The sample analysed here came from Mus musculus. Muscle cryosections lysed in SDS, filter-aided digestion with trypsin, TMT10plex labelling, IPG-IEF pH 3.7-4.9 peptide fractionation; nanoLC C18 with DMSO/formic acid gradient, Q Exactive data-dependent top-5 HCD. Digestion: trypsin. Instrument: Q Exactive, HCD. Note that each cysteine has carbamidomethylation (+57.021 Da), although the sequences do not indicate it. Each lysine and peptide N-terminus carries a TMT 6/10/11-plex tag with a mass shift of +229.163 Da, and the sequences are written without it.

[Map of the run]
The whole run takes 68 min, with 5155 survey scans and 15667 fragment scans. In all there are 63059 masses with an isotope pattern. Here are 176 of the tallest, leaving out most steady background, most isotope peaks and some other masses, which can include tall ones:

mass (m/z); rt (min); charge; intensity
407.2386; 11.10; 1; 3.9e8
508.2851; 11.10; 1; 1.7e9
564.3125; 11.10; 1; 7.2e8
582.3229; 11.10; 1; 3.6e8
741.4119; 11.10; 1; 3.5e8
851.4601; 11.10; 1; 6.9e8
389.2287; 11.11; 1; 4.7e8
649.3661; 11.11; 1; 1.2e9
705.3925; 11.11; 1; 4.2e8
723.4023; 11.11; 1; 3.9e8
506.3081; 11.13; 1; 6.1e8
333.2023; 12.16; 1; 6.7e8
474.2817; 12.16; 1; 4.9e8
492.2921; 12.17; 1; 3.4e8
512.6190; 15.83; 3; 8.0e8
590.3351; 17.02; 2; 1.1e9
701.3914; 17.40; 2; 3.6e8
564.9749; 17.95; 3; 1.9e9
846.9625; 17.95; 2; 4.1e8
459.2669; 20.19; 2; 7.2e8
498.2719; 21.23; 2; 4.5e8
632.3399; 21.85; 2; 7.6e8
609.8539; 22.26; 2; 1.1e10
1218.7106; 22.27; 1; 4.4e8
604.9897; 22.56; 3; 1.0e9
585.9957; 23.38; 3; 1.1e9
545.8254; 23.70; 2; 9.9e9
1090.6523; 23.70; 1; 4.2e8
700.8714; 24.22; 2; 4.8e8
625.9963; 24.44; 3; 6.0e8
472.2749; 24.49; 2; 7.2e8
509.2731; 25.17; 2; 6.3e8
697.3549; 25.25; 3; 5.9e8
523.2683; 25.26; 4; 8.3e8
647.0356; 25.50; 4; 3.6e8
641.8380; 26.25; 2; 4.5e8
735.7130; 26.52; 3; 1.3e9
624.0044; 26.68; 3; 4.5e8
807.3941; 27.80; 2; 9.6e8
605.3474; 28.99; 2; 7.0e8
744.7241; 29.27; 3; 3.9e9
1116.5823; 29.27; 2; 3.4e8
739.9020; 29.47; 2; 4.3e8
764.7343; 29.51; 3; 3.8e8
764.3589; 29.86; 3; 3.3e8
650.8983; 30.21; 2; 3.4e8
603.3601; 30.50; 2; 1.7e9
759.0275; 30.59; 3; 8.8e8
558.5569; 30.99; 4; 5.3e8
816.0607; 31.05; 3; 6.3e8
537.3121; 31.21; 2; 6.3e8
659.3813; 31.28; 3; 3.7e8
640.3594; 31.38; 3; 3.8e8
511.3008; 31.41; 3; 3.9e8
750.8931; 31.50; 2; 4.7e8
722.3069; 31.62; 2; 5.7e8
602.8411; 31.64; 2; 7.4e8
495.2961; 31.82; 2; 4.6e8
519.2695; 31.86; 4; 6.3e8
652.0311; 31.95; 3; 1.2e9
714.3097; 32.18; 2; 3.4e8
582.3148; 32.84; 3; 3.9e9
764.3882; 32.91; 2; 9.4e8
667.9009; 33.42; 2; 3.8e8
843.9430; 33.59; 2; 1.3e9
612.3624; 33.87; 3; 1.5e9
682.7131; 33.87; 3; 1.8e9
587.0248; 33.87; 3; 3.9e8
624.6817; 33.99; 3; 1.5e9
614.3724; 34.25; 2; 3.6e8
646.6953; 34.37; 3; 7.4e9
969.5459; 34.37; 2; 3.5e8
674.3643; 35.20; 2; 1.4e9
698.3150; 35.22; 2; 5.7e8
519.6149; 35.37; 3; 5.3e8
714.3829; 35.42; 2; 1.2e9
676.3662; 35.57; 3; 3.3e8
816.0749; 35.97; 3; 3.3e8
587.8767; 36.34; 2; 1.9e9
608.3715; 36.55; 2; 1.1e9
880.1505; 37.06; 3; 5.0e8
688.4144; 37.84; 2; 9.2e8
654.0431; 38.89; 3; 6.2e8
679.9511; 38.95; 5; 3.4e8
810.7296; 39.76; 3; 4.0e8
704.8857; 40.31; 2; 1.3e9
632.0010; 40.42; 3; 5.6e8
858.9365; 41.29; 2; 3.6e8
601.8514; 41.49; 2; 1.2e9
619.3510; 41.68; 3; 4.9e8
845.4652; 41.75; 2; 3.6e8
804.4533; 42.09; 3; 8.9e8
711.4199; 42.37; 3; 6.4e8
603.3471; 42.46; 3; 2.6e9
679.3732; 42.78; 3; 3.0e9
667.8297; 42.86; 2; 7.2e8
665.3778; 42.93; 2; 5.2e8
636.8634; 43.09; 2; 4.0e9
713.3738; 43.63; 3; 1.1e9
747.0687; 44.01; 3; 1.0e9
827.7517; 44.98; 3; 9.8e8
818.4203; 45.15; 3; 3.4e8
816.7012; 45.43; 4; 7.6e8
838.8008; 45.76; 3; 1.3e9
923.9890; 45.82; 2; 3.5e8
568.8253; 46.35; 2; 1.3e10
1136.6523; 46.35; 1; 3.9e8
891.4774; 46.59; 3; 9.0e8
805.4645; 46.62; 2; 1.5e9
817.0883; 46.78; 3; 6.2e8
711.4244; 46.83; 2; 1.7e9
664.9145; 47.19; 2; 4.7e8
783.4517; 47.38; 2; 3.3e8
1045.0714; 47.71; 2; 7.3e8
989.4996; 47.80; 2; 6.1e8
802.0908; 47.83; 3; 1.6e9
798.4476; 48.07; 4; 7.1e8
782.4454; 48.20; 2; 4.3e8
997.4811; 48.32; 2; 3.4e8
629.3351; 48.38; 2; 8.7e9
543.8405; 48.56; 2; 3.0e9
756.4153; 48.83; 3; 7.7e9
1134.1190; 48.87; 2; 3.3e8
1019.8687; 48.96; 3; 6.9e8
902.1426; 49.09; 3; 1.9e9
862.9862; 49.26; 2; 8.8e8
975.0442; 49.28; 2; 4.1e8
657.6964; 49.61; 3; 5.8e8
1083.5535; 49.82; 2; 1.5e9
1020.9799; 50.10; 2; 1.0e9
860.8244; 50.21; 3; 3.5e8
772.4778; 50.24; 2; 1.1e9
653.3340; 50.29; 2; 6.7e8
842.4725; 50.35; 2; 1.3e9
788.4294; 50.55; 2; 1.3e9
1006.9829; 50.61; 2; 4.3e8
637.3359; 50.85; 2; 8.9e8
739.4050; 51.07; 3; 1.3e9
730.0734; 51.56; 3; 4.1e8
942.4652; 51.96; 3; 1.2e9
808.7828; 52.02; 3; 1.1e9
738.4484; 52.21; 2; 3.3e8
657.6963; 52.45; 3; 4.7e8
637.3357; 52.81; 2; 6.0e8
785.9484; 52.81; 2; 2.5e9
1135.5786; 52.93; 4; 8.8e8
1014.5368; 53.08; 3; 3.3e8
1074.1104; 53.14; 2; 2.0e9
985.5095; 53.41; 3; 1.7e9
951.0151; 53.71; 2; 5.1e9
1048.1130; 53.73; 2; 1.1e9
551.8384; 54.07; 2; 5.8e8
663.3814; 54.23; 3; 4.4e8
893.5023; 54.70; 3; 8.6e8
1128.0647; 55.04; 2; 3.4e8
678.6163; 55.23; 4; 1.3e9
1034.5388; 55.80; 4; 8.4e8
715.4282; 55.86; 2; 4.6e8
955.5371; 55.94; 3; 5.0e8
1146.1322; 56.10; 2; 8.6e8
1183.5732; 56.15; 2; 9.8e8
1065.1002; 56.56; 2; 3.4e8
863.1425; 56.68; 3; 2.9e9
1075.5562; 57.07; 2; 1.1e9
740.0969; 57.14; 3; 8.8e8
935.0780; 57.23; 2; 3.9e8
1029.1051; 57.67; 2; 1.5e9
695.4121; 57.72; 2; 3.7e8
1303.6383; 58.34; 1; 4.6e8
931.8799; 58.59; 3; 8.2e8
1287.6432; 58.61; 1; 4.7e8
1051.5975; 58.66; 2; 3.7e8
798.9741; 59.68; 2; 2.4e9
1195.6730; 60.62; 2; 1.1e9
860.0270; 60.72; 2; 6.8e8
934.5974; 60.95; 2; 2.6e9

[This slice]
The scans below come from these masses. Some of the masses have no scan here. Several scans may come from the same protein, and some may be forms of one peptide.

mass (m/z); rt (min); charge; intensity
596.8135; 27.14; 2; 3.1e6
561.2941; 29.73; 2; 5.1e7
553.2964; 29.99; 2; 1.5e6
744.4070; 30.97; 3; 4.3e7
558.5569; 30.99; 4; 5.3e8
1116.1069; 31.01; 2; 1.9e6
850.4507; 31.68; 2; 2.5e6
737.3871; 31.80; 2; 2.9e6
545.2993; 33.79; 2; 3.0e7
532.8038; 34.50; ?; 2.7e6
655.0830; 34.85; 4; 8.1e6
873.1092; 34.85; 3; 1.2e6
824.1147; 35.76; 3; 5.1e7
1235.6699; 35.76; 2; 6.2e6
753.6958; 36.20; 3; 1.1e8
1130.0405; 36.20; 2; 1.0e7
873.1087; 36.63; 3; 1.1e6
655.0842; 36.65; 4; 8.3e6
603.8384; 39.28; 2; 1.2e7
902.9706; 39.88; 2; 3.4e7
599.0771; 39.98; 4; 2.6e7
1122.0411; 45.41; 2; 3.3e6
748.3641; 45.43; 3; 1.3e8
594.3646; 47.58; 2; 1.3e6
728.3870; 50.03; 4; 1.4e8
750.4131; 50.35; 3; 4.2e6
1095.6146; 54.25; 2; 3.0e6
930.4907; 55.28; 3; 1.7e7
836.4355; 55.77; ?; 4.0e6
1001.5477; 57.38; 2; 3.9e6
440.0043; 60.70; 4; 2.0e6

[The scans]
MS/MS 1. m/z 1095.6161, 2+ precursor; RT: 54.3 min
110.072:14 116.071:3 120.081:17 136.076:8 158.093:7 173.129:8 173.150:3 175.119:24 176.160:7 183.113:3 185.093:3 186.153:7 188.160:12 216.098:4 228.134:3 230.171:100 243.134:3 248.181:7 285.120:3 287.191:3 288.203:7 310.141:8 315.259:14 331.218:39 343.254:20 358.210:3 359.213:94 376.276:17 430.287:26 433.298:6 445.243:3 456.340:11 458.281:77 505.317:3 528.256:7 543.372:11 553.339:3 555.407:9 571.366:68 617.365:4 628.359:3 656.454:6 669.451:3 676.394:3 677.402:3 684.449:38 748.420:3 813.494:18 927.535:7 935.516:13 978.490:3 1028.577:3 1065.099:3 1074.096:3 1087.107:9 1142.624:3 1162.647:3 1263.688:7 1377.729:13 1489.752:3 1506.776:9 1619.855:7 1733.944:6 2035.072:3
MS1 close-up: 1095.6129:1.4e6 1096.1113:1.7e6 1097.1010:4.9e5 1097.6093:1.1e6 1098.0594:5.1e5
Fragment matches:
- y1-NH3, 158.093
- y1, 175.119
- internal NT, 216.098
- internal NL, 228.134
- intact tag, 230.171
- internal LE, 243.134
- y2, 288.203
- a1, 331.218
- y3-NH3, 358.210
- b1, 359.213
- a2, 430.287
- b2, 458.281
- a3, 543.372
- b3, 571.366
- a4, 656.454
- y6, 676.394
- b4, 684.449
- b5, 813.494
- b6, 927.535
- y9, 935.516
- b7, 1028.577
- parent-NH3++, 1087.107
- b8, 1142.624
- y11, 1162.647
- y12, 1263.688
- y13, 1377.729
- y14-NH3, 1489.752
- y14, 1506.776
- y15, 1619.855
Peptide candidates:
1. EVLLENTNLSATTSLSLR (99%)
From: Superkiller complex protein 2 (Skic2, Q6NZR5)

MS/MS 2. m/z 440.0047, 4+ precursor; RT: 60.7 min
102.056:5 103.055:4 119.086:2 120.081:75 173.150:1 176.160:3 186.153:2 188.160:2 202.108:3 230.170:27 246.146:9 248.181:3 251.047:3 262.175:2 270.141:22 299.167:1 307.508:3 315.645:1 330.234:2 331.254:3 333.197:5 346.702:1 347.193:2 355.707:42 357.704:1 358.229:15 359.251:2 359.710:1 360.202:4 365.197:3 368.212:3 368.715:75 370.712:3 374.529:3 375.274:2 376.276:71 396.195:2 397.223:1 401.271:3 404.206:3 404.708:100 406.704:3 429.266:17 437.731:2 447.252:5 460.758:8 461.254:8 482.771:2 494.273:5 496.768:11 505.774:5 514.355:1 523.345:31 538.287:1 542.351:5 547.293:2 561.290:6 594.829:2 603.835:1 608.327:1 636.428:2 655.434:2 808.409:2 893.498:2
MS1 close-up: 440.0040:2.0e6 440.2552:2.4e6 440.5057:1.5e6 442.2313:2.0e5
Fragment matches:
- E immonium, 102.056
- F immonium, 120.081
- intact tag, 230.170
- y2++, 262.175
- a1, 330.234
- b1, 358.229
- y1-NH3, 359.251
- y1, 376.276
- a2, 401.271
- b2, 429.266
- a3, 514.355
- y2, 523.345
- b3, 542.351
- y8++, 608.327
- y3, 636.428
- b4, 655.434
- b5, 808.409
Peptide candidates:
1. QALLDIAELFK and a calcium ion in place of two protons (+37.947 Da), position not fixed by the fragments (90%)
From: Carnitine O-palmitoyltransferase 1, muscle isoform (Cpt1b, Q924X2)

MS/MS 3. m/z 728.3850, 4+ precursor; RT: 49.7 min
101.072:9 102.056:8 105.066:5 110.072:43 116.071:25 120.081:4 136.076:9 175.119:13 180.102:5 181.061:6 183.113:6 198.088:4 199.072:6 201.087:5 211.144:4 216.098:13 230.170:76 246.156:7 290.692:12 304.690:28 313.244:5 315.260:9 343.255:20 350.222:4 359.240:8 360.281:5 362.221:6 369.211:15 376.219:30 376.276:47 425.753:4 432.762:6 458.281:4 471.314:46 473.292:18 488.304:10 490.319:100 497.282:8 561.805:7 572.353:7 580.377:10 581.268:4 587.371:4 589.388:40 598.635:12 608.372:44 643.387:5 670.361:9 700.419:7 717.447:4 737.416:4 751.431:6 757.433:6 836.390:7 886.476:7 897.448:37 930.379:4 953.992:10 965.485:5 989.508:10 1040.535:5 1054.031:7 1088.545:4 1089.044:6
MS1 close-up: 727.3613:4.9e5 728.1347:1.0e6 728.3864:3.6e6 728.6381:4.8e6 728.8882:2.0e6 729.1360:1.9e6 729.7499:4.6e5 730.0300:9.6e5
Fragment matches:
- Q immonium, 101.072
- E immonium, 102.056
- H immonium, 110.072
- internal SQ-H2O, 198.088
- internal EA, 201.087
- internal SQ, 216.098
- intact tag, 230.170
- b3++, 304.690
- a1, 315.260
- b1, 343.255
- b4++, 376.219
- y1, 376.276
- b5++, 432.762
- b2, 471.314
- y2-NH3, 473.292
- y2, 490.319
- b6++, 497.282
- b7++, 561.805
- a3, 580.377
- y3, 589.388
- b13+++, 598.635
- b3, 608.372
- y4-NH3, 700.419
- y4, 717.447
- b4, 751.431
- b13++, 897.448
- b14++, 953.992
- b15++, 989.508
- b16++, 1054.031
- b17-H2O++, 1088.545
- b17-H2O++ iso1, 1089.044
Peptide candidates:
1. IQHE(+14.02)LEEAEERADIAESQVNK (35%)
2. LQHE(+14.02)LEEAEERADIAESQVNK (35%)
3. IQHELE(+14.02)EAEERADIAESQVNK (15%)
From: Myosin-4 (Myh4, Q5SX39) (or a close relative)

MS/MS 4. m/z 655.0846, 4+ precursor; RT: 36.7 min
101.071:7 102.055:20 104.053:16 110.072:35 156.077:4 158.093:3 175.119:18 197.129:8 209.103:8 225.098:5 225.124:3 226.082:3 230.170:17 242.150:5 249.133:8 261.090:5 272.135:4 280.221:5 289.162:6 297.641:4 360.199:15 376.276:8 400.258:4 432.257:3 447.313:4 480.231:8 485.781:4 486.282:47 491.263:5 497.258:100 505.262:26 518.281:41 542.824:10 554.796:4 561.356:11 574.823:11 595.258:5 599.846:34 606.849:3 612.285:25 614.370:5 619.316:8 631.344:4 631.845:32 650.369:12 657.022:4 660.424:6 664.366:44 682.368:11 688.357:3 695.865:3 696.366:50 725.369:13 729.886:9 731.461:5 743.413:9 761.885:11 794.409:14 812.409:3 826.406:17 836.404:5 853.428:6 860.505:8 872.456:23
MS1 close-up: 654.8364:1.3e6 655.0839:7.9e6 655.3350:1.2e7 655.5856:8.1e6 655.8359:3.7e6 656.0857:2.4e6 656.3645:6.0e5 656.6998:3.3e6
Fragment matches:
- Q immonium, 101.071
- E immonium, 102.055
- M immonium, 104.053
- H immonium, 110.072
- y1-NH3, 158.093
- y1, 175.119
- internal HA, 209.103
- intact tag, 230.170
- internal IQ, 242.150
- y4++, 249.133
- internal EM, 261.090
- y2-NH3, 272.135
- y2, 289.162
- y3, 360.199
- b3++, 432.257
- y4-NH3, 480.231
- y4, 497.258
- b5++, 518.281
- b6++, 574.823
- y5-NH3, 595.258
- y5, 612.285
- b7++, 631.845
- b8++, 696.366
- y6, 725.369
- b9++, 761.885
- b10++, 826.406
- y7-NH3, 836.404
- y7, 853.428
Peptide candidates:
1. KM(+15.99)EGDLNEMEIQLN(+0.98)HANR (99%)
From: Myosin-4 (Myh4, Q5SX39) (or a close relative)

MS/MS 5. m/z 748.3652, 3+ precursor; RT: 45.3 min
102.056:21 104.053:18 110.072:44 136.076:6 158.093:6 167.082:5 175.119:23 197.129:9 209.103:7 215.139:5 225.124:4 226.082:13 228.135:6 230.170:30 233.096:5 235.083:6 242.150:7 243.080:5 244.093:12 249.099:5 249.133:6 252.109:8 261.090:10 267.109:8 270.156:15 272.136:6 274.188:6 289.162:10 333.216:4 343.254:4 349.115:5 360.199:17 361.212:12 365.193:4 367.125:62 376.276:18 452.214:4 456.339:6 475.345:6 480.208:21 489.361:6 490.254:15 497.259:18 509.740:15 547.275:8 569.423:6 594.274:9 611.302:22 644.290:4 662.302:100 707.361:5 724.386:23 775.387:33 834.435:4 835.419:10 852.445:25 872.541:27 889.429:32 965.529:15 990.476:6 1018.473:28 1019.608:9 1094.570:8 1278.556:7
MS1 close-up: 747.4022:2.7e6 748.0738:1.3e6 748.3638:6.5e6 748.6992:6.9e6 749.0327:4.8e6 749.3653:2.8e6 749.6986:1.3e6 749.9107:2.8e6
Compared with scan 4, this peptide measures about 374.24 Da lighter. The peaks in common include that scan's y1, y2, y3, y4 and y4++.
Fragment matches:
- E immonium, 102.056
- M immonium, 104.053
- H immonium, 110.072
- y1-NH3, 158.093
- y1, 175.119
- internal HA, 209.103
- internal NE-H2O, 226.082
- internal LN, 228.135
- intact tag, 230.170
- internal EM-CO, 233.096
- internal IQ, 242.150
- internal EM-H2O, 243.080
- internal NE, 244.093
- y4++, 249.133
- internal NH, 252.109
- internal EM, 261.090
- y2-NH3, 272.136
- y2, 289.162
- a1, 333.216
- y3, 360.199
- b1, 361.212
- internal LNH, 365.193
- b2, 490.254
- y4, 497.259
- b3, 547.275
- y5-NH3, 594.274
- y5, 611.302
- b4-H2O, 644.290
- b4, 662.302
- y6-NH3, 707.361
- y6, 724.386
- b5, 775.387
- y7-NH3, 835.419
- y7, 852.445
- b6, 889.429
- y8, 965.529
- a7, 990.476
- b7, 1018.473
- y9, 1094.570
- b9, 1278.556
Peptide candidates:
1. MEGDLNEMEIQLNHANR (99%)
From: Myosin-4 (Myh4, Q5SX39) (or a close relative)

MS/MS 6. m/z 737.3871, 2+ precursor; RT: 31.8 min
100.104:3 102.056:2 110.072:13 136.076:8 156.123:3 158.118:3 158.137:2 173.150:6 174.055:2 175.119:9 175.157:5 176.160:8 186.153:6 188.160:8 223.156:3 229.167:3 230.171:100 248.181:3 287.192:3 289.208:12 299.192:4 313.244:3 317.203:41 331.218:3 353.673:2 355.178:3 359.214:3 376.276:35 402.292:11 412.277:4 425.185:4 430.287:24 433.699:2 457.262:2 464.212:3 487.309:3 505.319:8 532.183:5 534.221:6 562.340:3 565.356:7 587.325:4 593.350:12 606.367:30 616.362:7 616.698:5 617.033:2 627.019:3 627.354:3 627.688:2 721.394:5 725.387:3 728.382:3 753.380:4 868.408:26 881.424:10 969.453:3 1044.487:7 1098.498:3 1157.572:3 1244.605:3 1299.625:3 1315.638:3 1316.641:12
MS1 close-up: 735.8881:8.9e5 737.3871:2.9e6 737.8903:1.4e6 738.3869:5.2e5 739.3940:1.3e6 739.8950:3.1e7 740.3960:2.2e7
Fragment matches:
- E immonium, 102.056
- Y immonium, 136.076
- intact tag, 230.171
- a1, 289.208
- b1, 317.203
- y1, 376.276
- a2, 402.292
- b2-H2O, 412.277
- b2, 430.287
- y2-H2O, 487.309
- y2, 505.319
- a3, 565.356
- b3, 593.350
- y3, 606.367
- y4, 721.394
- a4, 725.387
- parent-H2O++, 728.382
- b4, 753.380
- b5, 868.408
- y5, 881.424
- b6, 969.453
- y6, 1044.487
- b7, 1098.498
- y7, 1157.572
Peptide candidates:
1. SLYCDTEK (99%)
From: N-alpha-acetyltransferase 16, NatA auxiliary subunit (Naa16, Q9DBB4)

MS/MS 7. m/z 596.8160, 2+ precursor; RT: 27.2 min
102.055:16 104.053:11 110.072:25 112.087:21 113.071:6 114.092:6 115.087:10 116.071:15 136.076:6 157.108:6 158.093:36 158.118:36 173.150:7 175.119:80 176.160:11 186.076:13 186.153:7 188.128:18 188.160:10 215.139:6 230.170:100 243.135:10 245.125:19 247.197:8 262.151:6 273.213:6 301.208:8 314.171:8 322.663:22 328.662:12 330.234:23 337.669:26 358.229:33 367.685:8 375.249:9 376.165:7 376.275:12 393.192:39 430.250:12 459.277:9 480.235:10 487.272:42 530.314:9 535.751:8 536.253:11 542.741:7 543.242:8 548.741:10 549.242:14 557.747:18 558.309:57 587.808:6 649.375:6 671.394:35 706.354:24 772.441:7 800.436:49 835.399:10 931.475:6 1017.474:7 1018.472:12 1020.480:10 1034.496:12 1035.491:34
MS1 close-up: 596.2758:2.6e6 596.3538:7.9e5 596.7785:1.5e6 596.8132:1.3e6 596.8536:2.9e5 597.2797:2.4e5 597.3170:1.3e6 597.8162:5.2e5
Fragment matches:
- E immonium, 102.055
- M immonium, 104.053
- R-NH3 immonium, 112.087
- y1-H2O, 157.108
- y1-NH3, 158.093
- y1, 175.119
- internal LE-CO, 215.139
- intact tag, 230.170
- internal LE, 243.135
- y2-NH3, 245.125
- y2, 262.151
- internal EAL, 314.171
- a1, 330.234
- b1, 358.229
- y3-NH3, 376.165
- y3, 393.192
- a2, 459.277
- b2, 487.272
- a3, 530.314
- b3, 558.309
- parent-H2O++, 587.808
- b4, 671.394
- y6, 706.354
- a5, 772.441
- b5, 800.436
- y7, 835.399
- b6, 931.475
Peptide candidates:
1. QEALEMSR (99%)
From: Mitochondrial disaggregase (Clpb, Q60649)

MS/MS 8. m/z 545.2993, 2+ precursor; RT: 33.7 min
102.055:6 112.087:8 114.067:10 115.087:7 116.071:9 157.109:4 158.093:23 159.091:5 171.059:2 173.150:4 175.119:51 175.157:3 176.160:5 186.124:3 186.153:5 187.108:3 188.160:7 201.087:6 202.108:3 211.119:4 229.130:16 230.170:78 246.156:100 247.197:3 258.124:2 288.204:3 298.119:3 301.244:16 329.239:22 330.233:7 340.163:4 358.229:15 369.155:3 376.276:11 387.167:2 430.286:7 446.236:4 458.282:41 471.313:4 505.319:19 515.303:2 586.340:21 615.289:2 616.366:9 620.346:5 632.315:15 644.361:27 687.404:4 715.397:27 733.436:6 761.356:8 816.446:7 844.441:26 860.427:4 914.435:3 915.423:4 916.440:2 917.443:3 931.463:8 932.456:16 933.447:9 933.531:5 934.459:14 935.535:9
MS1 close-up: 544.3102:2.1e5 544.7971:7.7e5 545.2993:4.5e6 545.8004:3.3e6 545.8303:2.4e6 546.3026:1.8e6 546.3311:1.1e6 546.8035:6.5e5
Fragment matches:
- E immonium, 102.055
- R-NH3 immonium, 112.087
- y1-H2O, 157.109
- y1-NH3, 158.093
- W immonium, 159.091
- y1, 175.119
- internal AE, 201.087
- y2-NH3, 229.130
- intact tag, 230.170
- y2, 246.156
- internal WA, 258.124
- a1, 301.244
- b1, 329.239
- internal EWA-H2O, 369.155
- internal EWA, 387.167
- a2, 430.286
- y4, 446.236
- b2, 458.282
- y5-NH3, 615.289
- a3, 616.366
- y5, 632.315
- b3, 644.361
- a4, 687.404
- b4, 715.397
- y6, 761.356
- a5, 816.446
- b5, 844.441
Peptide candidates:
1. VEWAEAR (99%)
From: Carnitine O-palmitoyltransferase 1, muscle isoform (Cpt1b, Q924X2)

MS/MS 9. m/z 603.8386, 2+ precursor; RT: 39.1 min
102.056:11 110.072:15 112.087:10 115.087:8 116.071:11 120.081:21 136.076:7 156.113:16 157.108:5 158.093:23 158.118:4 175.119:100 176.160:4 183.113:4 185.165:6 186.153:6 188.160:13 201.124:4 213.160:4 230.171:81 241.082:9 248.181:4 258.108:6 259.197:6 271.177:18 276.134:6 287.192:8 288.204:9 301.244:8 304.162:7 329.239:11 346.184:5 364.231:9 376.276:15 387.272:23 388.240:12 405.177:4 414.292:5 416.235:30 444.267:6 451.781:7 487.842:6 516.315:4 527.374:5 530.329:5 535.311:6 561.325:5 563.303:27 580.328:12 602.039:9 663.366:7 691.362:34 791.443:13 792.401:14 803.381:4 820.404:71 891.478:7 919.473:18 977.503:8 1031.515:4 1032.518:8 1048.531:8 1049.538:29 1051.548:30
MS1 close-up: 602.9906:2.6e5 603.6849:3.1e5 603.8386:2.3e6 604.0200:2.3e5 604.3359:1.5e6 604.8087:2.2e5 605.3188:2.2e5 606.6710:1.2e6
Fragment matches:
- E immonium, 102.056
- R-NH3 immonium, 112.087
- F immonium, 120.081
- y1-H2O, 157.108
- y1-NH3, 158.093
- y1, 175.119
- internal VL-CO, 185.165
- internal VL, 213.160
- intact tag, 230.171
- internal QE, 258.108
- a1, 259.197
- y2-NH3, 271.177
- internal FQ, 276.134
- b1, 287.192
- y2, 288.204
- y3, 387.272
- a2, 388.240
- internal EFQ, 405.177
- b2, 416.235
- y4, 516.315
- a3, 535.311
- b3, 563.303
- a4, 663.366
- b4, 691.362
- y6, 791.443
- b5-NH3, 803.381
- b5, 820.404
- a6, 891.478
- b6, 919.473
Peptide candidates:
1. GEFQEVLR (99%)
From: Transducin beta-like protein 2 (Tbl2, Q9R099)

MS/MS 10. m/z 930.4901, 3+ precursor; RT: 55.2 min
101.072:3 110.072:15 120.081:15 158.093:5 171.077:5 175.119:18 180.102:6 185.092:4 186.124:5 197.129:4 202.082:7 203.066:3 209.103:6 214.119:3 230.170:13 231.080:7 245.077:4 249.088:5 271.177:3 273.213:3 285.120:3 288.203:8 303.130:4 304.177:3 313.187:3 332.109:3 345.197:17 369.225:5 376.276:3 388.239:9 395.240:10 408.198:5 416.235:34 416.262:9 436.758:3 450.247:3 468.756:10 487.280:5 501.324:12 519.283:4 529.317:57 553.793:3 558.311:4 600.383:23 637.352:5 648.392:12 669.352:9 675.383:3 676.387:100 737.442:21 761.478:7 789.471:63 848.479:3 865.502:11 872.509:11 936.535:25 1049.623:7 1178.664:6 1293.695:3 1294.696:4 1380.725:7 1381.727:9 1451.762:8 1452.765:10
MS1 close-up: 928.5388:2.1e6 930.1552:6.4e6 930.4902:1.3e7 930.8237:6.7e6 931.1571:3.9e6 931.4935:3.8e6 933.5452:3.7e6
Fragment matches:
- Q immonium, 101.072
- H immonium, 110.072
- F immonium, 120.081
- y1-NH3, 158.093
- y1, 175.119
- internal NV-CO, 186.124
- internal SN, 202.082
- internal SD, 203.066
- internal HA, 209.103
- internal NV, 214.119
- intact tag, 230.170
- internal M(+15.99)T-H2O, 231.080
- internal DE, 245.077
- internal M(+15.99)T, 249.088
- y2-NH3, 271.177
- internal TSN-H2O, 285.120
- y2, 288.203
- internal TSN, 303.130
- internal IAQ, 313.187
- internal SDE, 332.109
- b1, 345.197
- y6++, 369.225
- a2, 388.239
- internal FIM(+15.99), 408.198
- b2, 416.235
- y3, 416.262
- internal IAQH, 450.247
- a3, 501.324
- b3, 529.317
- y5, 600.383
- a4, 648.392
- b4, 676.387
- y6, 737.442
- a5, 761.478
- b5, 789.471
- y7-NH3, 848.479
- y7, 865.502
- b6-CH4SO, 872.509
- y8, 936.535
- y9, 1049.623
- y10, 1178.664
- y11, 1293.695
- y11 iso1, 1294.696
- y12, 1380.725
- y12 iso1, 1381.727
- y13, 1451.762
- y13 iso1, 1452.765
Peptide candidates:
1. DAIFIM(+15.99)TSNVASDEIAQHALQLR isolated at M+1 (99%)
From: Mitochondrial disaggregase (Clpb, Q60649)

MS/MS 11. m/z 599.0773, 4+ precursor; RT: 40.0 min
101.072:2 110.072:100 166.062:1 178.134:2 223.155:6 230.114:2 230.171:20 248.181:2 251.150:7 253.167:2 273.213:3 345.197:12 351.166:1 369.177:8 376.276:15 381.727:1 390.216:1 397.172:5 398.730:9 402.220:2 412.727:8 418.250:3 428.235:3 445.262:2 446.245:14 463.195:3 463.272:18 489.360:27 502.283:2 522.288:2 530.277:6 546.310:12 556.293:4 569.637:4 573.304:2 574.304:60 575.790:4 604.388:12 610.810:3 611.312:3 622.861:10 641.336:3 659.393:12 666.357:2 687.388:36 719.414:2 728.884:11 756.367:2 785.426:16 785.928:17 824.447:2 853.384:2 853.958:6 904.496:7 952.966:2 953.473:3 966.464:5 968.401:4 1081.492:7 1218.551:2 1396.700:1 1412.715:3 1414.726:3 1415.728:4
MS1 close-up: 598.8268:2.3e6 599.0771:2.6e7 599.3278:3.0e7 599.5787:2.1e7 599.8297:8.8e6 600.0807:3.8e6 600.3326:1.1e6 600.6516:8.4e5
Fragment matches:
- Q immonium, 101.072
- H immonium, 110.072
- internal LH-CO, 223.155
- internal TQ, 230.114
- intact tag, 230.171
- internal LH, 251.150
- b1, 345.197
- y1, 376.276
- internal LDD(-18.01)A, 397.172
- b5++, 412.727
- a2, 418.250
- b2-H2O, 428.235
- b2, 446.245
- internal HLDD(-18.01), 463.195
- y2, 489.360
- y7-NH3++, 522.288
- a3, 546.310
- b3-H2O, 556.293
- y13+++, 569.637
- b3, 574.304
- y3, 604.388
- b9++, 610.810
- b9++ iso1, 611.312
- y9++, 622.861
- a4, 659.393
- b4, 687.388
- y4, 719.414
- y11++, 728.884
- y12++, 785.426
- y12++ iso1, 785.928
- b5, 824.447
- y13++, 853.958
- y6, 904.496
- b15++, 952.966
- b15++ iso1, 953.473
Peptide candidates:
1. DTQLHLDD(-18.01)ALRGQDDLK (45%)
2. DTQLHLD(-18.01)DALRGQDDLK (40%)
Same sequence; the site is what is uncertain.
From: Myosin-4 (Myh4, Q5SX39)

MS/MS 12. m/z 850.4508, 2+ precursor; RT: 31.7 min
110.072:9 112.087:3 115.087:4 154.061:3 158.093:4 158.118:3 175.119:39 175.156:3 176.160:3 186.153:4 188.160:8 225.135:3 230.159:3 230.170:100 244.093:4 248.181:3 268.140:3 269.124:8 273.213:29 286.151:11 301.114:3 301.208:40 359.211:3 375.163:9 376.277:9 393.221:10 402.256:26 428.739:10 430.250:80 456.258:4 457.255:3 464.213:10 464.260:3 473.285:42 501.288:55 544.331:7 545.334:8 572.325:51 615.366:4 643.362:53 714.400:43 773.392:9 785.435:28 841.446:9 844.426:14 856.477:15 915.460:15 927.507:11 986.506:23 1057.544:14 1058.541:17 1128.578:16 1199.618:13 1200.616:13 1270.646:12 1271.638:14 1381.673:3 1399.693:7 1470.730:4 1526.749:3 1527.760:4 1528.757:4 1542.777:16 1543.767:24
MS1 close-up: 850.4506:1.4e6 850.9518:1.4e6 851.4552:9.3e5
Fragment matches:
- R-NH3 immonium, 112.087
- y1-NH3, 158.093
- y1, 175.119
- intact tag, 230.170
- internal GGE, 244.093
- a1, 273.213
- y2-NH3, 286.151
- internal GGGE, 301.114
- b1, 301.208
- a2, 402.256
- b2, 430.250
- y4-NH3, 456.258
- y4, 473.285
- b3, 501.288
- a4, 544.331
- b4, 572.325
- a5, 615.366
- b5, 643.362
- b6, 714.400
- y8, 773.392
- b7, 785.435
- parent-H2O++, 841.446
- y9, 844.426
- b8, 856.477
- y10, 915.460
- b9, 927.507
- y11, 986.506
- y12, 1057.544
- y12 iso1, 1058.541
- y13, 1128.578
- y14, 1199.618
- y14 iso1, 1200.616
- y15, 1270.646
- y16-H2O, 1381.673
- y16, 1399.693
Peptide candidates:
1. AEAAAAAAAGGGEGLQR (99%)
From: Adenylate cyclase type 2 (Adcy2, Q80TL1)

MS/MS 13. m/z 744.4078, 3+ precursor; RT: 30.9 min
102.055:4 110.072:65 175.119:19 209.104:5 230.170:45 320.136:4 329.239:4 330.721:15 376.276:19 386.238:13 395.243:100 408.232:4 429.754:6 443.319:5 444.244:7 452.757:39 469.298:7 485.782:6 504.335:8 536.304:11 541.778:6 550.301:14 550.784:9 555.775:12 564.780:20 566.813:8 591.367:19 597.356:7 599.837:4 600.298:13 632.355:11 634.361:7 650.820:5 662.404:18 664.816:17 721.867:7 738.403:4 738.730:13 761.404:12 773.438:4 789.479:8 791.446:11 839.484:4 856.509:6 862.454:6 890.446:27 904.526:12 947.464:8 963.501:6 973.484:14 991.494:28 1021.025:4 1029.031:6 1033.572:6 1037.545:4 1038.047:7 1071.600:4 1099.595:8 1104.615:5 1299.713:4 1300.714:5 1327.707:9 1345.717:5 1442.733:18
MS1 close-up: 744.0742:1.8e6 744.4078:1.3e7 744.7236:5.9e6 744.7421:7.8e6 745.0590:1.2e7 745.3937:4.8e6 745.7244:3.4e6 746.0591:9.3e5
Fragment matches:
- E immonium, 102.055
- y1, 175.119
- intact tag, 230.170
- b1, 329.239
- y3++, 330.721
- y4-H2O++, 386.238
- y4++, 395.243
- y5-NH3++, 444.244
- y5++, 452.757
- b6++, 485.782
- b7++, 550.301
- y7++, 566.813
- b3-NH3, 597.356
- b8++, 599.837
- b10++, 721.867
- parent-H2O+++, 738.403
- parent-NH3+++, 738.730
- y4, 789.479
- b5-NH3, 839.484
- b5, 856.509
- a7, 1071.600
- b7, 1099.595
- a9, 1299.713
- a9 iso1, 1300.714
- b9, 1327.707
- b10, 1442.733
Peptide candidates:
1. VRELENEVEN(+0.98)EQKR (99%)
From: Myosin-4 (Myh4, Q5SX39)

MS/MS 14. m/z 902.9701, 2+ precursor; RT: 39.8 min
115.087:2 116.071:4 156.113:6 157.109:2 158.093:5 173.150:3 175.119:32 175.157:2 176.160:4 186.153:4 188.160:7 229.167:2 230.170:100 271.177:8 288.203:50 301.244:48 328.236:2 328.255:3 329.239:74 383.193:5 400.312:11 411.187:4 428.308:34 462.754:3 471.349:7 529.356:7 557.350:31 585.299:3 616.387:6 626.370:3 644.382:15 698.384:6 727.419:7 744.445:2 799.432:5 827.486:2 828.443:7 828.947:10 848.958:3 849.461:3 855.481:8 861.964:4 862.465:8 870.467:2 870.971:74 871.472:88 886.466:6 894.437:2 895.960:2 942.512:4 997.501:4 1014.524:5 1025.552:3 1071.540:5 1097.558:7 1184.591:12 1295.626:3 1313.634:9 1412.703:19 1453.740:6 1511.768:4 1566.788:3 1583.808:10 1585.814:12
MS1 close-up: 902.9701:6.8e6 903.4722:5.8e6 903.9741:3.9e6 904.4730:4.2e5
Fragment matches:
- y1-H2O, 157.109
- y1-NH3, 158.093
- y1, 175.119
- intact tag, 230.170
- y2-NH3, 271.177
- y2, 288.203
- a1, 301.244
- b1, 329.239
- internal TLD(-18.01)A, 383.193
- a2, 400.312
- internal LD(-18.01)AE, 411.187
- b2, 428.308
- a3, 529.356
- b3, 557.350
- y5, 585.299
- a4, 616.387
- b4-H2O, 626.370
- b4, 644.382
- y6, 698.384
- b5-CH4SO, 727.419
- y7, 799.432
- b6-CH4SO, 855.481
- parent-CH4SO++, 870.971
- parent-CH4SO++ iso1, 871.472
- y8, 886.466
- b7-CH4SO, 942.512
- y9-NH3, 997.501
- y9, 1014.524
- y10-CH4SO, 1097.558
- y11-CH4SO, 1184.591
- y12-CH4SO, 1313.634
- y13-CH4SO, 1412.703
- b12-CH4SO, 1453.740
Peptide candidates:
1. VVESM(+15.99)QSTLD(-18.01)AEIR (75%)
2. VVESM(+15.99)QSTLDAE(-18.01)IR (10%)
Same sequence; the site is what is uncertain.
From: Myosin-4 (Myh4, Q5SX39) (or a close relative)

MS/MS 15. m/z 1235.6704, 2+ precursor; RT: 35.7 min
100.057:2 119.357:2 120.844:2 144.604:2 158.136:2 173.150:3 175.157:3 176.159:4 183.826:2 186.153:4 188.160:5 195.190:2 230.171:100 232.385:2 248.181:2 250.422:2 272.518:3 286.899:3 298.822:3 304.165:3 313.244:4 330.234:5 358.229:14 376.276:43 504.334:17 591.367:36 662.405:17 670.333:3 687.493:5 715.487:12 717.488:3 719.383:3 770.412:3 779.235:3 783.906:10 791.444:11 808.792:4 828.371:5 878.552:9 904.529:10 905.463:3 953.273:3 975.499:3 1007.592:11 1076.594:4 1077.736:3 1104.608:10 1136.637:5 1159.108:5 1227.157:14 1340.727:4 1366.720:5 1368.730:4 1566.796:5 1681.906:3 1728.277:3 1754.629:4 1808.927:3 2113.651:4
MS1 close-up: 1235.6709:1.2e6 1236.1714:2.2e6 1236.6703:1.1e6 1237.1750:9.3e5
Fragment matches:
- intact tag, 230.171
- a1, 330.234
- b1, 358.229
- y1, 376.276
- y2, 504.334
- y3, 591.367
- y4, 662.405
- a2, 687.493
- b2, 715.487
- b8++, 719.383
- b9++, 783.906
- y5, 791.444
- b3, 878.552
- y6, 904.529
- b13-NH3++, 975.499
- b4, 1007.592
- y8, 1104.608
- b5, 1136.637
- parent-NH3++, 1227.157
- b7, 1366.720
- b9, 1566.796
- b11, 1808.927
Peptide candidates:
1. QKYEETQ(+0.98)AELEASQK (98%)
From: Myosin-4 (Myh4, Q5SX39)

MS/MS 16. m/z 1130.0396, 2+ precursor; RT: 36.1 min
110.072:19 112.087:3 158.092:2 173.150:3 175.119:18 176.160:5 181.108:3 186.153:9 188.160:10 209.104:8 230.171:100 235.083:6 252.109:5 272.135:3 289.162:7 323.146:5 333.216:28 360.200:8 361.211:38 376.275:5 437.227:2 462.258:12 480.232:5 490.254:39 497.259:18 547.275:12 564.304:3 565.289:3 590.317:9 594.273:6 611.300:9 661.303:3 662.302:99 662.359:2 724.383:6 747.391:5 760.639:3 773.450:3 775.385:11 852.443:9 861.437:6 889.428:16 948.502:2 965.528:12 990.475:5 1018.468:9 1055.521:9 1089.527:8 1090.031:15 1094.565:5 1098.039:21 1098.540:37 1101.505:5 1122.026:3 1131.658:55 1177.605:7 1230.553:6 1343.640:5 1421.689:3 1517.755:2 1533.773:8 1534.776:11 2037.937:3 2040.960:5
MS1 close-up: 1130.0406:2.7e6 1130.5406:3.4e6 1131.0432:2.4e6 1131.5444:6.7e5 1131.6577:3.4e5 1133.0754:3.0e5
Compared with scan 5, this peptide measures about 15.99 Da heavier. Shared peaks include scan 5's y2, y3, y4, y5, y6, y7, y8 and y9.
Fragment matches:
- H immonium, 110.072
- R-NH3 immonium, 112.087
- y1-NH3, 158.092
- y1, 175.119
- internal HA-CO, 181.108
- internal HA, 209.104
- intact tag, 230.171
- internal NH, 252.109
- y2-NH3, 272.135
- y2, 289.162
- internal NHA, 323.146
- a1, 333.216
- y3, 360.200
- b1, 361.211
- a2, 462.258
- y4-NH3, 480.232
- b2, 490.254
- y4, 497.259
- b3, 547.275
- y5-NH3, 594.273
- y5, 611.300
- b4, 662.302
- y6, 724.383
- a5, 747.391
- b5, 775.385
- y7, 852.443
- a6, 861.437
- b6, 889.428
- y8-NH3, 948.502
- y8, 965.528
- a7, 990.475
- b7, 1018.468
- y9, 1094.565
- parent-CH4SO++, 1098.039
- parent-CH4SO++ iso1, 1098.540
- b8-CH4SO, 1101.505
- y10-CH4SO, 1177.605
- b9-CH4SO, 1230.553
- b10-CH4SO, 1343.640
- y13-CH4SO, 1533.773
- y13-CH4SO iso1, 1534.776
Peptide candidates:
1. MEGDLNEM(+15.99)EIQLNHANR (99%)
From: Myosin-4 (Myh4, Q5SX39) (or a close relative)

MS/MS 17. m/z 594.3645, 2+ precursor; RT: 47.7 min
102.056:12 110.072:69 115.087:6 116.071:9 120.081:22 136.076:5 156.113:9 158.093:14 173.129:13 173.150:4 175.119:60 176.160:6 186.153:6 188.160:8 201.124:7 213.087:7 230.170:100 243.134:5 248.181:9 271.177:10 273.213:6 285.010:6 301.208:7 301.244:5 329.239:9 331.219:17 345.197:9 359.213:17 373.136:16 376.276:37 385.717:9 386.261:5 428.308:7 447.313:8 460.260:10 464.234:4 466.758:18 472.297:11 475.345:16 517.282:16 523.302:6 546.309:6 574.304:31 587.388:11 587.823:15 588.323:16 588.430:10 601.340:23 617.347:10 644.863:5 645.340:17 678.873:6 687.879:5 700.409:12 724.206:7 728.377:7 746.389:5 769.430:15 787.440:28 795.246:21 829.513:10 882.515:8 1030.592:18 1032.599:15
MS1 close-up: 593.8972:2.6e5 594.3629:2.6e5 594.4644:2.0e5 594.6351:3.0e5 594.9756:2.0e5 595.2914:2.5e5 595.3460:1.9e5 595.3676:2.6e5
Fragment matches:
- E immonium, 102.056
- y1-NH3, 158.093
- y1, 175.119
- intact tag, 230.170
- y2-NH3, 271.177
- a1, 331.219
- b1, 359.213
- b2, 472.297
- y5, 587.388
- b3, 601.340
- b4, 700.409
- b5-H2O, 769.430
- b5, 787.440
- y7, 829.513
- b6-H2O, 882.515
Peptide candidates:
1. ELEVSILR (99%)
From: Nesprin-2 (Syne2, Q6ZWQ0)

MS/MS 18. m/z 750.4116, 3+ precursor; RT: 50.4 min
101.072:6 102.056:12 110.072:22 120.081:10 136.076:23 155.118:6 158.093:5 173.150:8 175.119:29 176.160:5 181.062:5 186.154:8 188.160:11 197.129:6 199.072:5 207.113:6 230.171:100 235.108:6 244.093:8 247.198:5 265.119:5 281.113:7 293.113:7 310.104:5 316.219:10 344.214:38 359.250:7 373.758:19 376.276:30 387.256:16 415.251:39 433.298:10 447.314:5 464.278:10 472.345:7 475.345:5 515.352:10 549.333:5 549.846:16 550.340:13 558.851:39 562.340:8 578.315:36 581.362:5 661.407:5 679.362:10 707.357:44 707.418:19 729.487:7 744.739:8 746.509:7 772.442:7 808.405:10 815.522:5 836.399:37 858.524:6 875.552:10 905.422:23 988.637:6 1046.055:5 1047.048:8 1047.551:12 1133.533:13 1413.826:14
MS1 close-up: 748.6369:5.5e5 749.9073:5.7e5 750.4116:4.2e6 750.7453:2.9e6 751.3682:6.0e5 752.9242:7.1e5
Fragment matches:
- Q immonium, 101.072
- E immonium, 102.056
- Y immonium, 136.076
- y1-NH3, 158.093
- y1, 175.119
- internal AY-CO, 207.113
- intact tag, 230.171
- internal AY, 235.108
- internal YE-CO, 265.119
- internal YE, 293.113
- a1, 316.219
- b1, 344.214
- y4++, 373.758
- a2, 387.256
- b2, 415.251
- y2-NH3, 515.352
- y7-H2O++, 549.846
- y7-NH3++, 550.340
- y7++, 558.851
- b3, 578.315
- a4, 679.362
- b4, 707.357
- y10++, 707.418
- y4-NH3, 729.487
- parent-NH3+++, 744.739
- y4, 746.509
- a5, 808.405
- b5, 836.399
- y5-NH3, 858.524
- y5, 875.552
- b6-H2O, 905.422
- y6, 988.637
- b8, 1133.533
- y10, 1413.826
Peptide candidates:
1. NAYEESLD(-18.01)QLETLKR (65%)
2. NAYEES(-18.01)LDQLETLKR (25%)
Same sequence; the site is what is uncertain.
From: Myosin-4 (Myh4, Q5SX39) (or a close relative)

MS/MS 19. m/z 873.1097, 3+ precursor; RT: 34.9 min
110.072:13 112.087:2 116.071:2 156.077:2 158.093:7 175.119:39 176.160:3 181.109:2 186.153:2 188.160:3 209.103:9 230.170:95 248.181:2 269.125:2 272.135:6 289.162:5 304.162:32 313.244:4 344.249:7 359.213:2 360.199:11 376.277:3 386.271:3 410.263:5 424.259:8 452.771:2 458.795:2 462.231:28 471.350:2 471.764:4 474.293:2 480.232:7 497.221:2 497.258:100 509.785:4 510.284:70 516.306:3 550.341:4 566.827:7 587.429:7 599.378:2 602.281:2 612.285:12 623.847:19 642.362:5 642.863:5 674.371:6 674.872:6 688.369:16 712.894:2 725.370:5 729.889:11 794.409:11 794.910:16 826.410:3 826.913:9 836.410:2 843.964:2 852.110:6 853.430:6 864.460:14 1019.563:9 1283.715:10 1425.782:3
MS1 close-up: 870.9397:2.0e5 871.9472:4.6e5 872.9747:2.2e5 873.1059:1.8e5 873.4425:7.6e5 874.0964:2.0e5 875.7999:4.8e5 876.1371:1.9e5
The same neutral mass as scan 4, in a different charge state, but 2 min earlier. A modification may sit on another residue here, which would move the fragments between the two sites. Recurring here: scan 4's b10++, y1, y2, y3, y4, y5, y6 and y7.
Fragment matches:
- H immonium, 110.072
- R-NH3 immonium, 112.087
- y1-NH3, 158.093
- y1, 175.119
- internal HA-CO, 181.109
- internal HA, 209.103
- intact tag, 230.170
- y2-NH3, 272.135
- y2, 289.162
- y3, 360.199
- b3++, 424.259
- b4++, 452.771
- y4-NH3, 480.232
- y4, 497.258
- b5++, 510.284
- b6++, 566.827
- b1, 587.429
- y5, 612.285
- b7++, 623.847
- b8++, 688.369
- y6, 725.370
- b10++, 826.410
- y7, 853.430
- b5, 1019.563
Peptide candidates:
1. KMEGDLNEM(+15.99)EIQLN(+0.98)HANR (99%)
From: Myosin-4 (Myh4, Q5SX39) (or a close relative)

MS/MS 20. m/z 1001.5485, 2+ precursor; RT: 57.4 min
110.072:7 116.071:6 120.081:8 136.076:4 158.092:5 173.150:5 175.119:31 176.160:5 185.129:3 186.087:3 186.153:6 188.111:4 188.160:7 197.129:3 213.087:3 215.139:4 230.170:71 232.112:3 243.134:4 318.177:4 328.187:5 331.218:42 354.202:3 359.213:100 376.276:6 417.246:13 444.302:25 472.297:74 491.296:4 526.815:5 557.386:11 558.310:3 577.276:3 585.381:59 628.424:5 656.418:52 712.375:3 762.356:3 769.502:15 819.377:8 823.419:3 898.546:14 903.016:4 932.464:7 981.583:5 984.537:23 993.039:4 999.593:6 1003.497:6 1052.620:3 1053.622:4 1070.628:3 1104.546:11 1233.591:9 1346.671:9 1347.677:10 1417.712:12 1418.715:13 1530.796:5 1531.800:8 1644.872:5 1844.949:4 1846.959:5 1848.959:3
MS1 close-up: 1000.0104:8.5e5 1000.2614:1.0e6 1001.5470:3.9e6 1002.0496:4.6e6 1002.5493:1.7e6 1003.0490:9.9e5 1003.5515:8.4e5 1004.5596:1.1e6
Fragment matches:
- y1-NH3, 158.092
- y1, 175.119
- internal LA, 185.129
- internal GQ, 186.087
- internal LE-CO, 215.139
- intact tag, 230.170
- internal LE, 243.134
- y2, 318.177
- a1, 331.218
- b1, 359.213
- y3, 417.246
- a2, 444.302
- b2, 472.297
- a3, 557.386
- y4, 577.276
- b3, 585.381
- a4, 628.424
- b4, 656.418
- y6, 762.356
- b5, 769.502
- y7, 819.377
- b6, 898.546
- y8, 932.464
- b7-H2O, 981.583
- parent-NH3++, 993.039
- b7, 999.593
- y9, 1003.497
- b8-H2O, 1052.620
- b8-H2O iso1, 1053.622
- b8, 1070.628
- y10, 1104.546
- y11, 1233.591
- y12, 1346.671
- y12 iso1, 1347.677
- y13, 1417.712
- y13 iso1, 1418.715
- y14, 1530.796
- y14 iso1, 1531.800
Peptide candidates:
1. ELLALETALGGQCVE(+14.02)R (90%)
From: Telethonin (Tcap, O70548)

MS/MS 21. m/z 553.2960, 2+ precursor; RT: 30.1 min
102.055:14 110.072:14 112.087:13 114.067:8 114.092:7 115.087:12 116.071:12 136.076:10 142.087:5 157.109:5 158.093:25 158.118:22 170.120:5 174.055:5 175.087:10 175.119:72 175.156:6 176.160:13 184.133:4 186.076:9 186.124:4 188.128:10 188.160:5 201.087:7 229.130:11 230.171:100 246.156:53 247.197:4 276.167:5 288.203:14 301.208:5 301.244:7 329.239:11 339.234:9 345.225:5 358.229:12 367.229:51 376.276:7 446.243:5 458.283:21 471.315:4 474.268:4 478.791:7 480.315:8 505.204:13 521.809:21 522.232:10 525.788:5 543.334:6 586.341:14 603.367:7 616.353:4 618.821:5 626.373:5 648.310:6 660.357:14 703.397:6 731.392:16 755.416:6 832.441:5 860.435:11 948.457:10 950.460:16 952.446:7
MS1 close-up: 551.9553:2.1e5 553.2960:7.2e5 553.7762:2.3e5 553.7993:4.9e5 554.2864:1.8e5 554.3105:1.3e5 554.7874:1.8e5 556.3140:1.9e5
Compared with scan 8, this peptide measures about 15.99 Da heavier. The peaks in common include that scan's b1, b2, y1 and y2. Moved by the same mass: scan 8's b3 to 660.357, b4 to 731.392, b5 to 860.435, y5 to 648.310.
Fragment matches:
- E immonium, 102.055
- R-NH3 immonium, 112.087
- y1-H2O, 157.109
- y1-NH3, 158.093
- y1, 175.119
- y2-NH3, 229.130
- intact tag, 230.171
- y2, 246.156
- a1, 301.244
- b1, 329.239
- b2, 458.283
- y5, 648.310
- b3, 660.357
- a4, 703.397
- b4, 731.392
- a5, 832.441
- b5, 860.435
Peptide candidates:
1. VEW(+15.99)AEAR (90%)
From: Carnitine O-palmitoyltransferase 1, muscle isoform (Cpt1b, Q924X2)

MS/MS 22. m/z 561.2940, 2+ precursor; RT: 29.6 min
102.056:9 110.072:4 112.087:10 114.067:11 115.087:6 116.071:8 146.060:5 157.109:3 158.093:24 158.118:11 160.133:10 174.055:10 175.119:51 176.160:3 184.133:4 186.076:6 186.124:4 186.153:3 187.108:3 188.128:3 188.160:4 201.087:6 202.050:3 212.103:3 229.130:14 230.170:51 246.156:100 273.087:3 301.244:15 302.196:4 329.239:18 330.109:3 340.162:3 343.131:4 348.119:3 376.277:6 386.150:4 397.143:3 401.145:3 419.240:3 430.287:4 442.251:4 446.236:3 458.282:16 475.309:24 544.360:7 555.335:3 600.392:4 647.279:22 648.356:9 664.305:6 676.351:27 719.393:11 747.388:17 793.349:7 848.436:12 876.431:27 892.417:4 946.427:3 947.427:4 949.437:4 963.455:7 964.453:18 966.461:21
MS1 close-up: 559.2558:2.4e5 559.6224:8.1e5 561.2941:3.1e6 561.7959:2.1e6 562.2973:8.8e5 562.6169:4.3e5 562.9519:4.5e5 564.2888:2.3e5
Against scan 8, the neutral mass is about 31.99 Da heavier. Shared peaks include scan 8's b1, b2, y1, y2 and y4. Shifted by that mass: scan 8's b3 to 676.351, b4 to 747.388, b5 to 876.431, y5 to 664.305, y6 to 793.349.
Fragment matches:
- E immonium, 102.056
- R-NH3 immonium, 112.087
- y1-H2O, 157.109
- y1-NH3, 158.093
- y1, 175.119
- internal AE, 201.087
- y2-NH3, 229.130
- intact tag, 230.170
- y2, 246.156
- a1, 301.244
- b1, 329.239
- internal EW(+31.99)-H2O, 330.109
- internal EW(+31.99), 348.119
- a2, 430.287
- y4, 446.236
- b2, 458.282
- y5-NH3, 647.279
- a3, 648.356
- y5, 664.305
- b3, 676.351
- a4, 719.393
- b4, 747.388
- y6, 793.349
- a5, 848.436
- b5, 876.431
Peptide candidates:
1. VEW(+31.99)AEAR (90%)
From: Carnitine O-palmitoyltransferase 1, muscle isoform (Cpt1b, Q924X2)

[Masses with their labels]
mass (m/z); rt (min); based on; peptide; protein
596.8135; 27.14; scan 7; QEALEMSR; Clpb
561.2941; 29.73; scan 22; VEW(+31.99)AEAR; Cpt1b
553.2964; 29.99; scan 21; VEW(+15.99)AEAR; Cpt1b
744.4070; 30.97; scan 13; VRELENEVEN(+0.98)EQKR; Myh4
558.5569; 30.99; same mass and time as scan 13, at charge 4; VRELENEVEN(+0.98)EQKR; Myh4
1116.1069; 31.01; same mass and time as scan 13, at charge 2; VRELENEVEN(+0.98)EQKR; Myh4
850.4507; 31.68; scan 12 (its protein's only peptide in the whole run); AEAAAAAAAGGGEGLQR; Adcy2 (rests on one peptide)
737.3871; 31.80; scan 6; SLYCDTEK; Naa16
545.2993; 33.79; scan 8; VEWAEAR; Cpt1b
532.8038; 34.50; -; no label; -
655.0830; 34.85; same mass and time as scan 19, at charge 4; KMEGDLNEM(+15.99)EIQLN(+0.98)HANR; Myh4 (or a close relative)
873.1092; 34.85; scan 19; KMEGDLNEM(+15.99)EIQLN(+0.98)HANR; Myh4 (or a close relative)
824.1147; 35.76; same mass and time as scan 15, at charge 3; QKYEETQ(+0.98)AELEASQK; Myh4
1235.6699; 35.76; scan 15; QKYEETQ(+0.98)AELEASQK; Myh4
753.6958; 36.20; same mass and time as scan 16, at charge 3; MEGDLNEM(+15.99)EIQLNHANR; Myh4 (or a close relative)
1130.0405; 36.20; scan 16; MEGDLNEM(+15.99)EIQLNHANR; Myh4 (or a close relative)
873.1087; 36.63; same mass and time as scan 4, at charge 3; KM(+15.99)EGDLNEMEIQLN(+0.98)HANR; Myh4 (or a close relative)
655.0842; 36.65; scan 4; KM(+15.99)EGDLNEMEIQLN(+0.98)HANR; Myh4 (or a close relative)
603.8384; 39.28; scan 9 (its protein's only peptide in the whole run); GEFQEVLR; Tbl2 (rests on one peptide)
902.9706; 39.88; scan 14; VVESM(+15.99)QSTLD(-18.01)AEIR (site uncertain); Myh4 (or a close relative)
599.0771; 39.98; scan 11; DTQLHLDD(-18.01)ALRGQDDLK (site uncertain); Myh4
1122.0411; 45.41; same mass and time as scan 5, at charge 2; MEGDLNEMEIQLNHANR; Myh4 (or a close relative)
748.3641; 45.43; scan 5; MEGDLNEMEIQLNHANR; Myh4 (or a close relative)
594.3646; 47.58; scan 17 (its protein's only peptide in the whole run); ELEVSILR; Syne2 (rests on one peptide)
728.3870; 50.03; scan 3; IQHE(+14.02)LEEAEERADIAESQVNK (site uncertain); Myh4 (or a close relative)
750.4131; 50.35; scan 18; NAYEESLD(-18.01)QLETLKR (site uncertain); Myh4 (or a close relative)
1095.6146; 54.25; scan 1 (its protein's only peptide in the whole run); EVLLENTNLSATTSLSLR; Skic2 (rests on one peptide)
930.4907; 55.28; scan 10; DAIFIM(+15.99)TSNVASDEIAQHALQLR isolated at M+1; Clpb
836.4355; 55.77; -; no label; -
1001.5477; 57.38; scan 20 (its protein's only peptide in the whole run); ELLALETALGGQCVE(+14.02)R; Tcap (rests on one peptide)
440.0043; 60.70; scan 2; QALLDIAELFK, carrying a calcium ion in place of two protons (+37.947 Da) at an undetermined site; Cpt1b

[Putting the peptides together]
- Scans 2, 8, 21 and 22: 2 peptides of Carnitine O-palmitoyltransferase 1, muscle isoform (Cpt1b, Q924X2). These scans cover residues 390-396 and 756-766 of its 772 residues.
- Scans 3, 4, 5, 11, 13, 14, 15, 16, 18 and 19: 8 peptides of Myosin-4 (Myh4, Q5SX39). These scans cover residues 1462-1476, 1490-1504, 1597-1610, 1621-1638, 1656-1672, 1823-1836 and 1903-1923 of its 1939 residues. 5 of the peptides could also come from a close relative.
- Scans 7 and 10: 2 peptides of Mitochondrial disaggregase (Clpb, Q60649). These scans cover residues 458-488 of its 677 residues.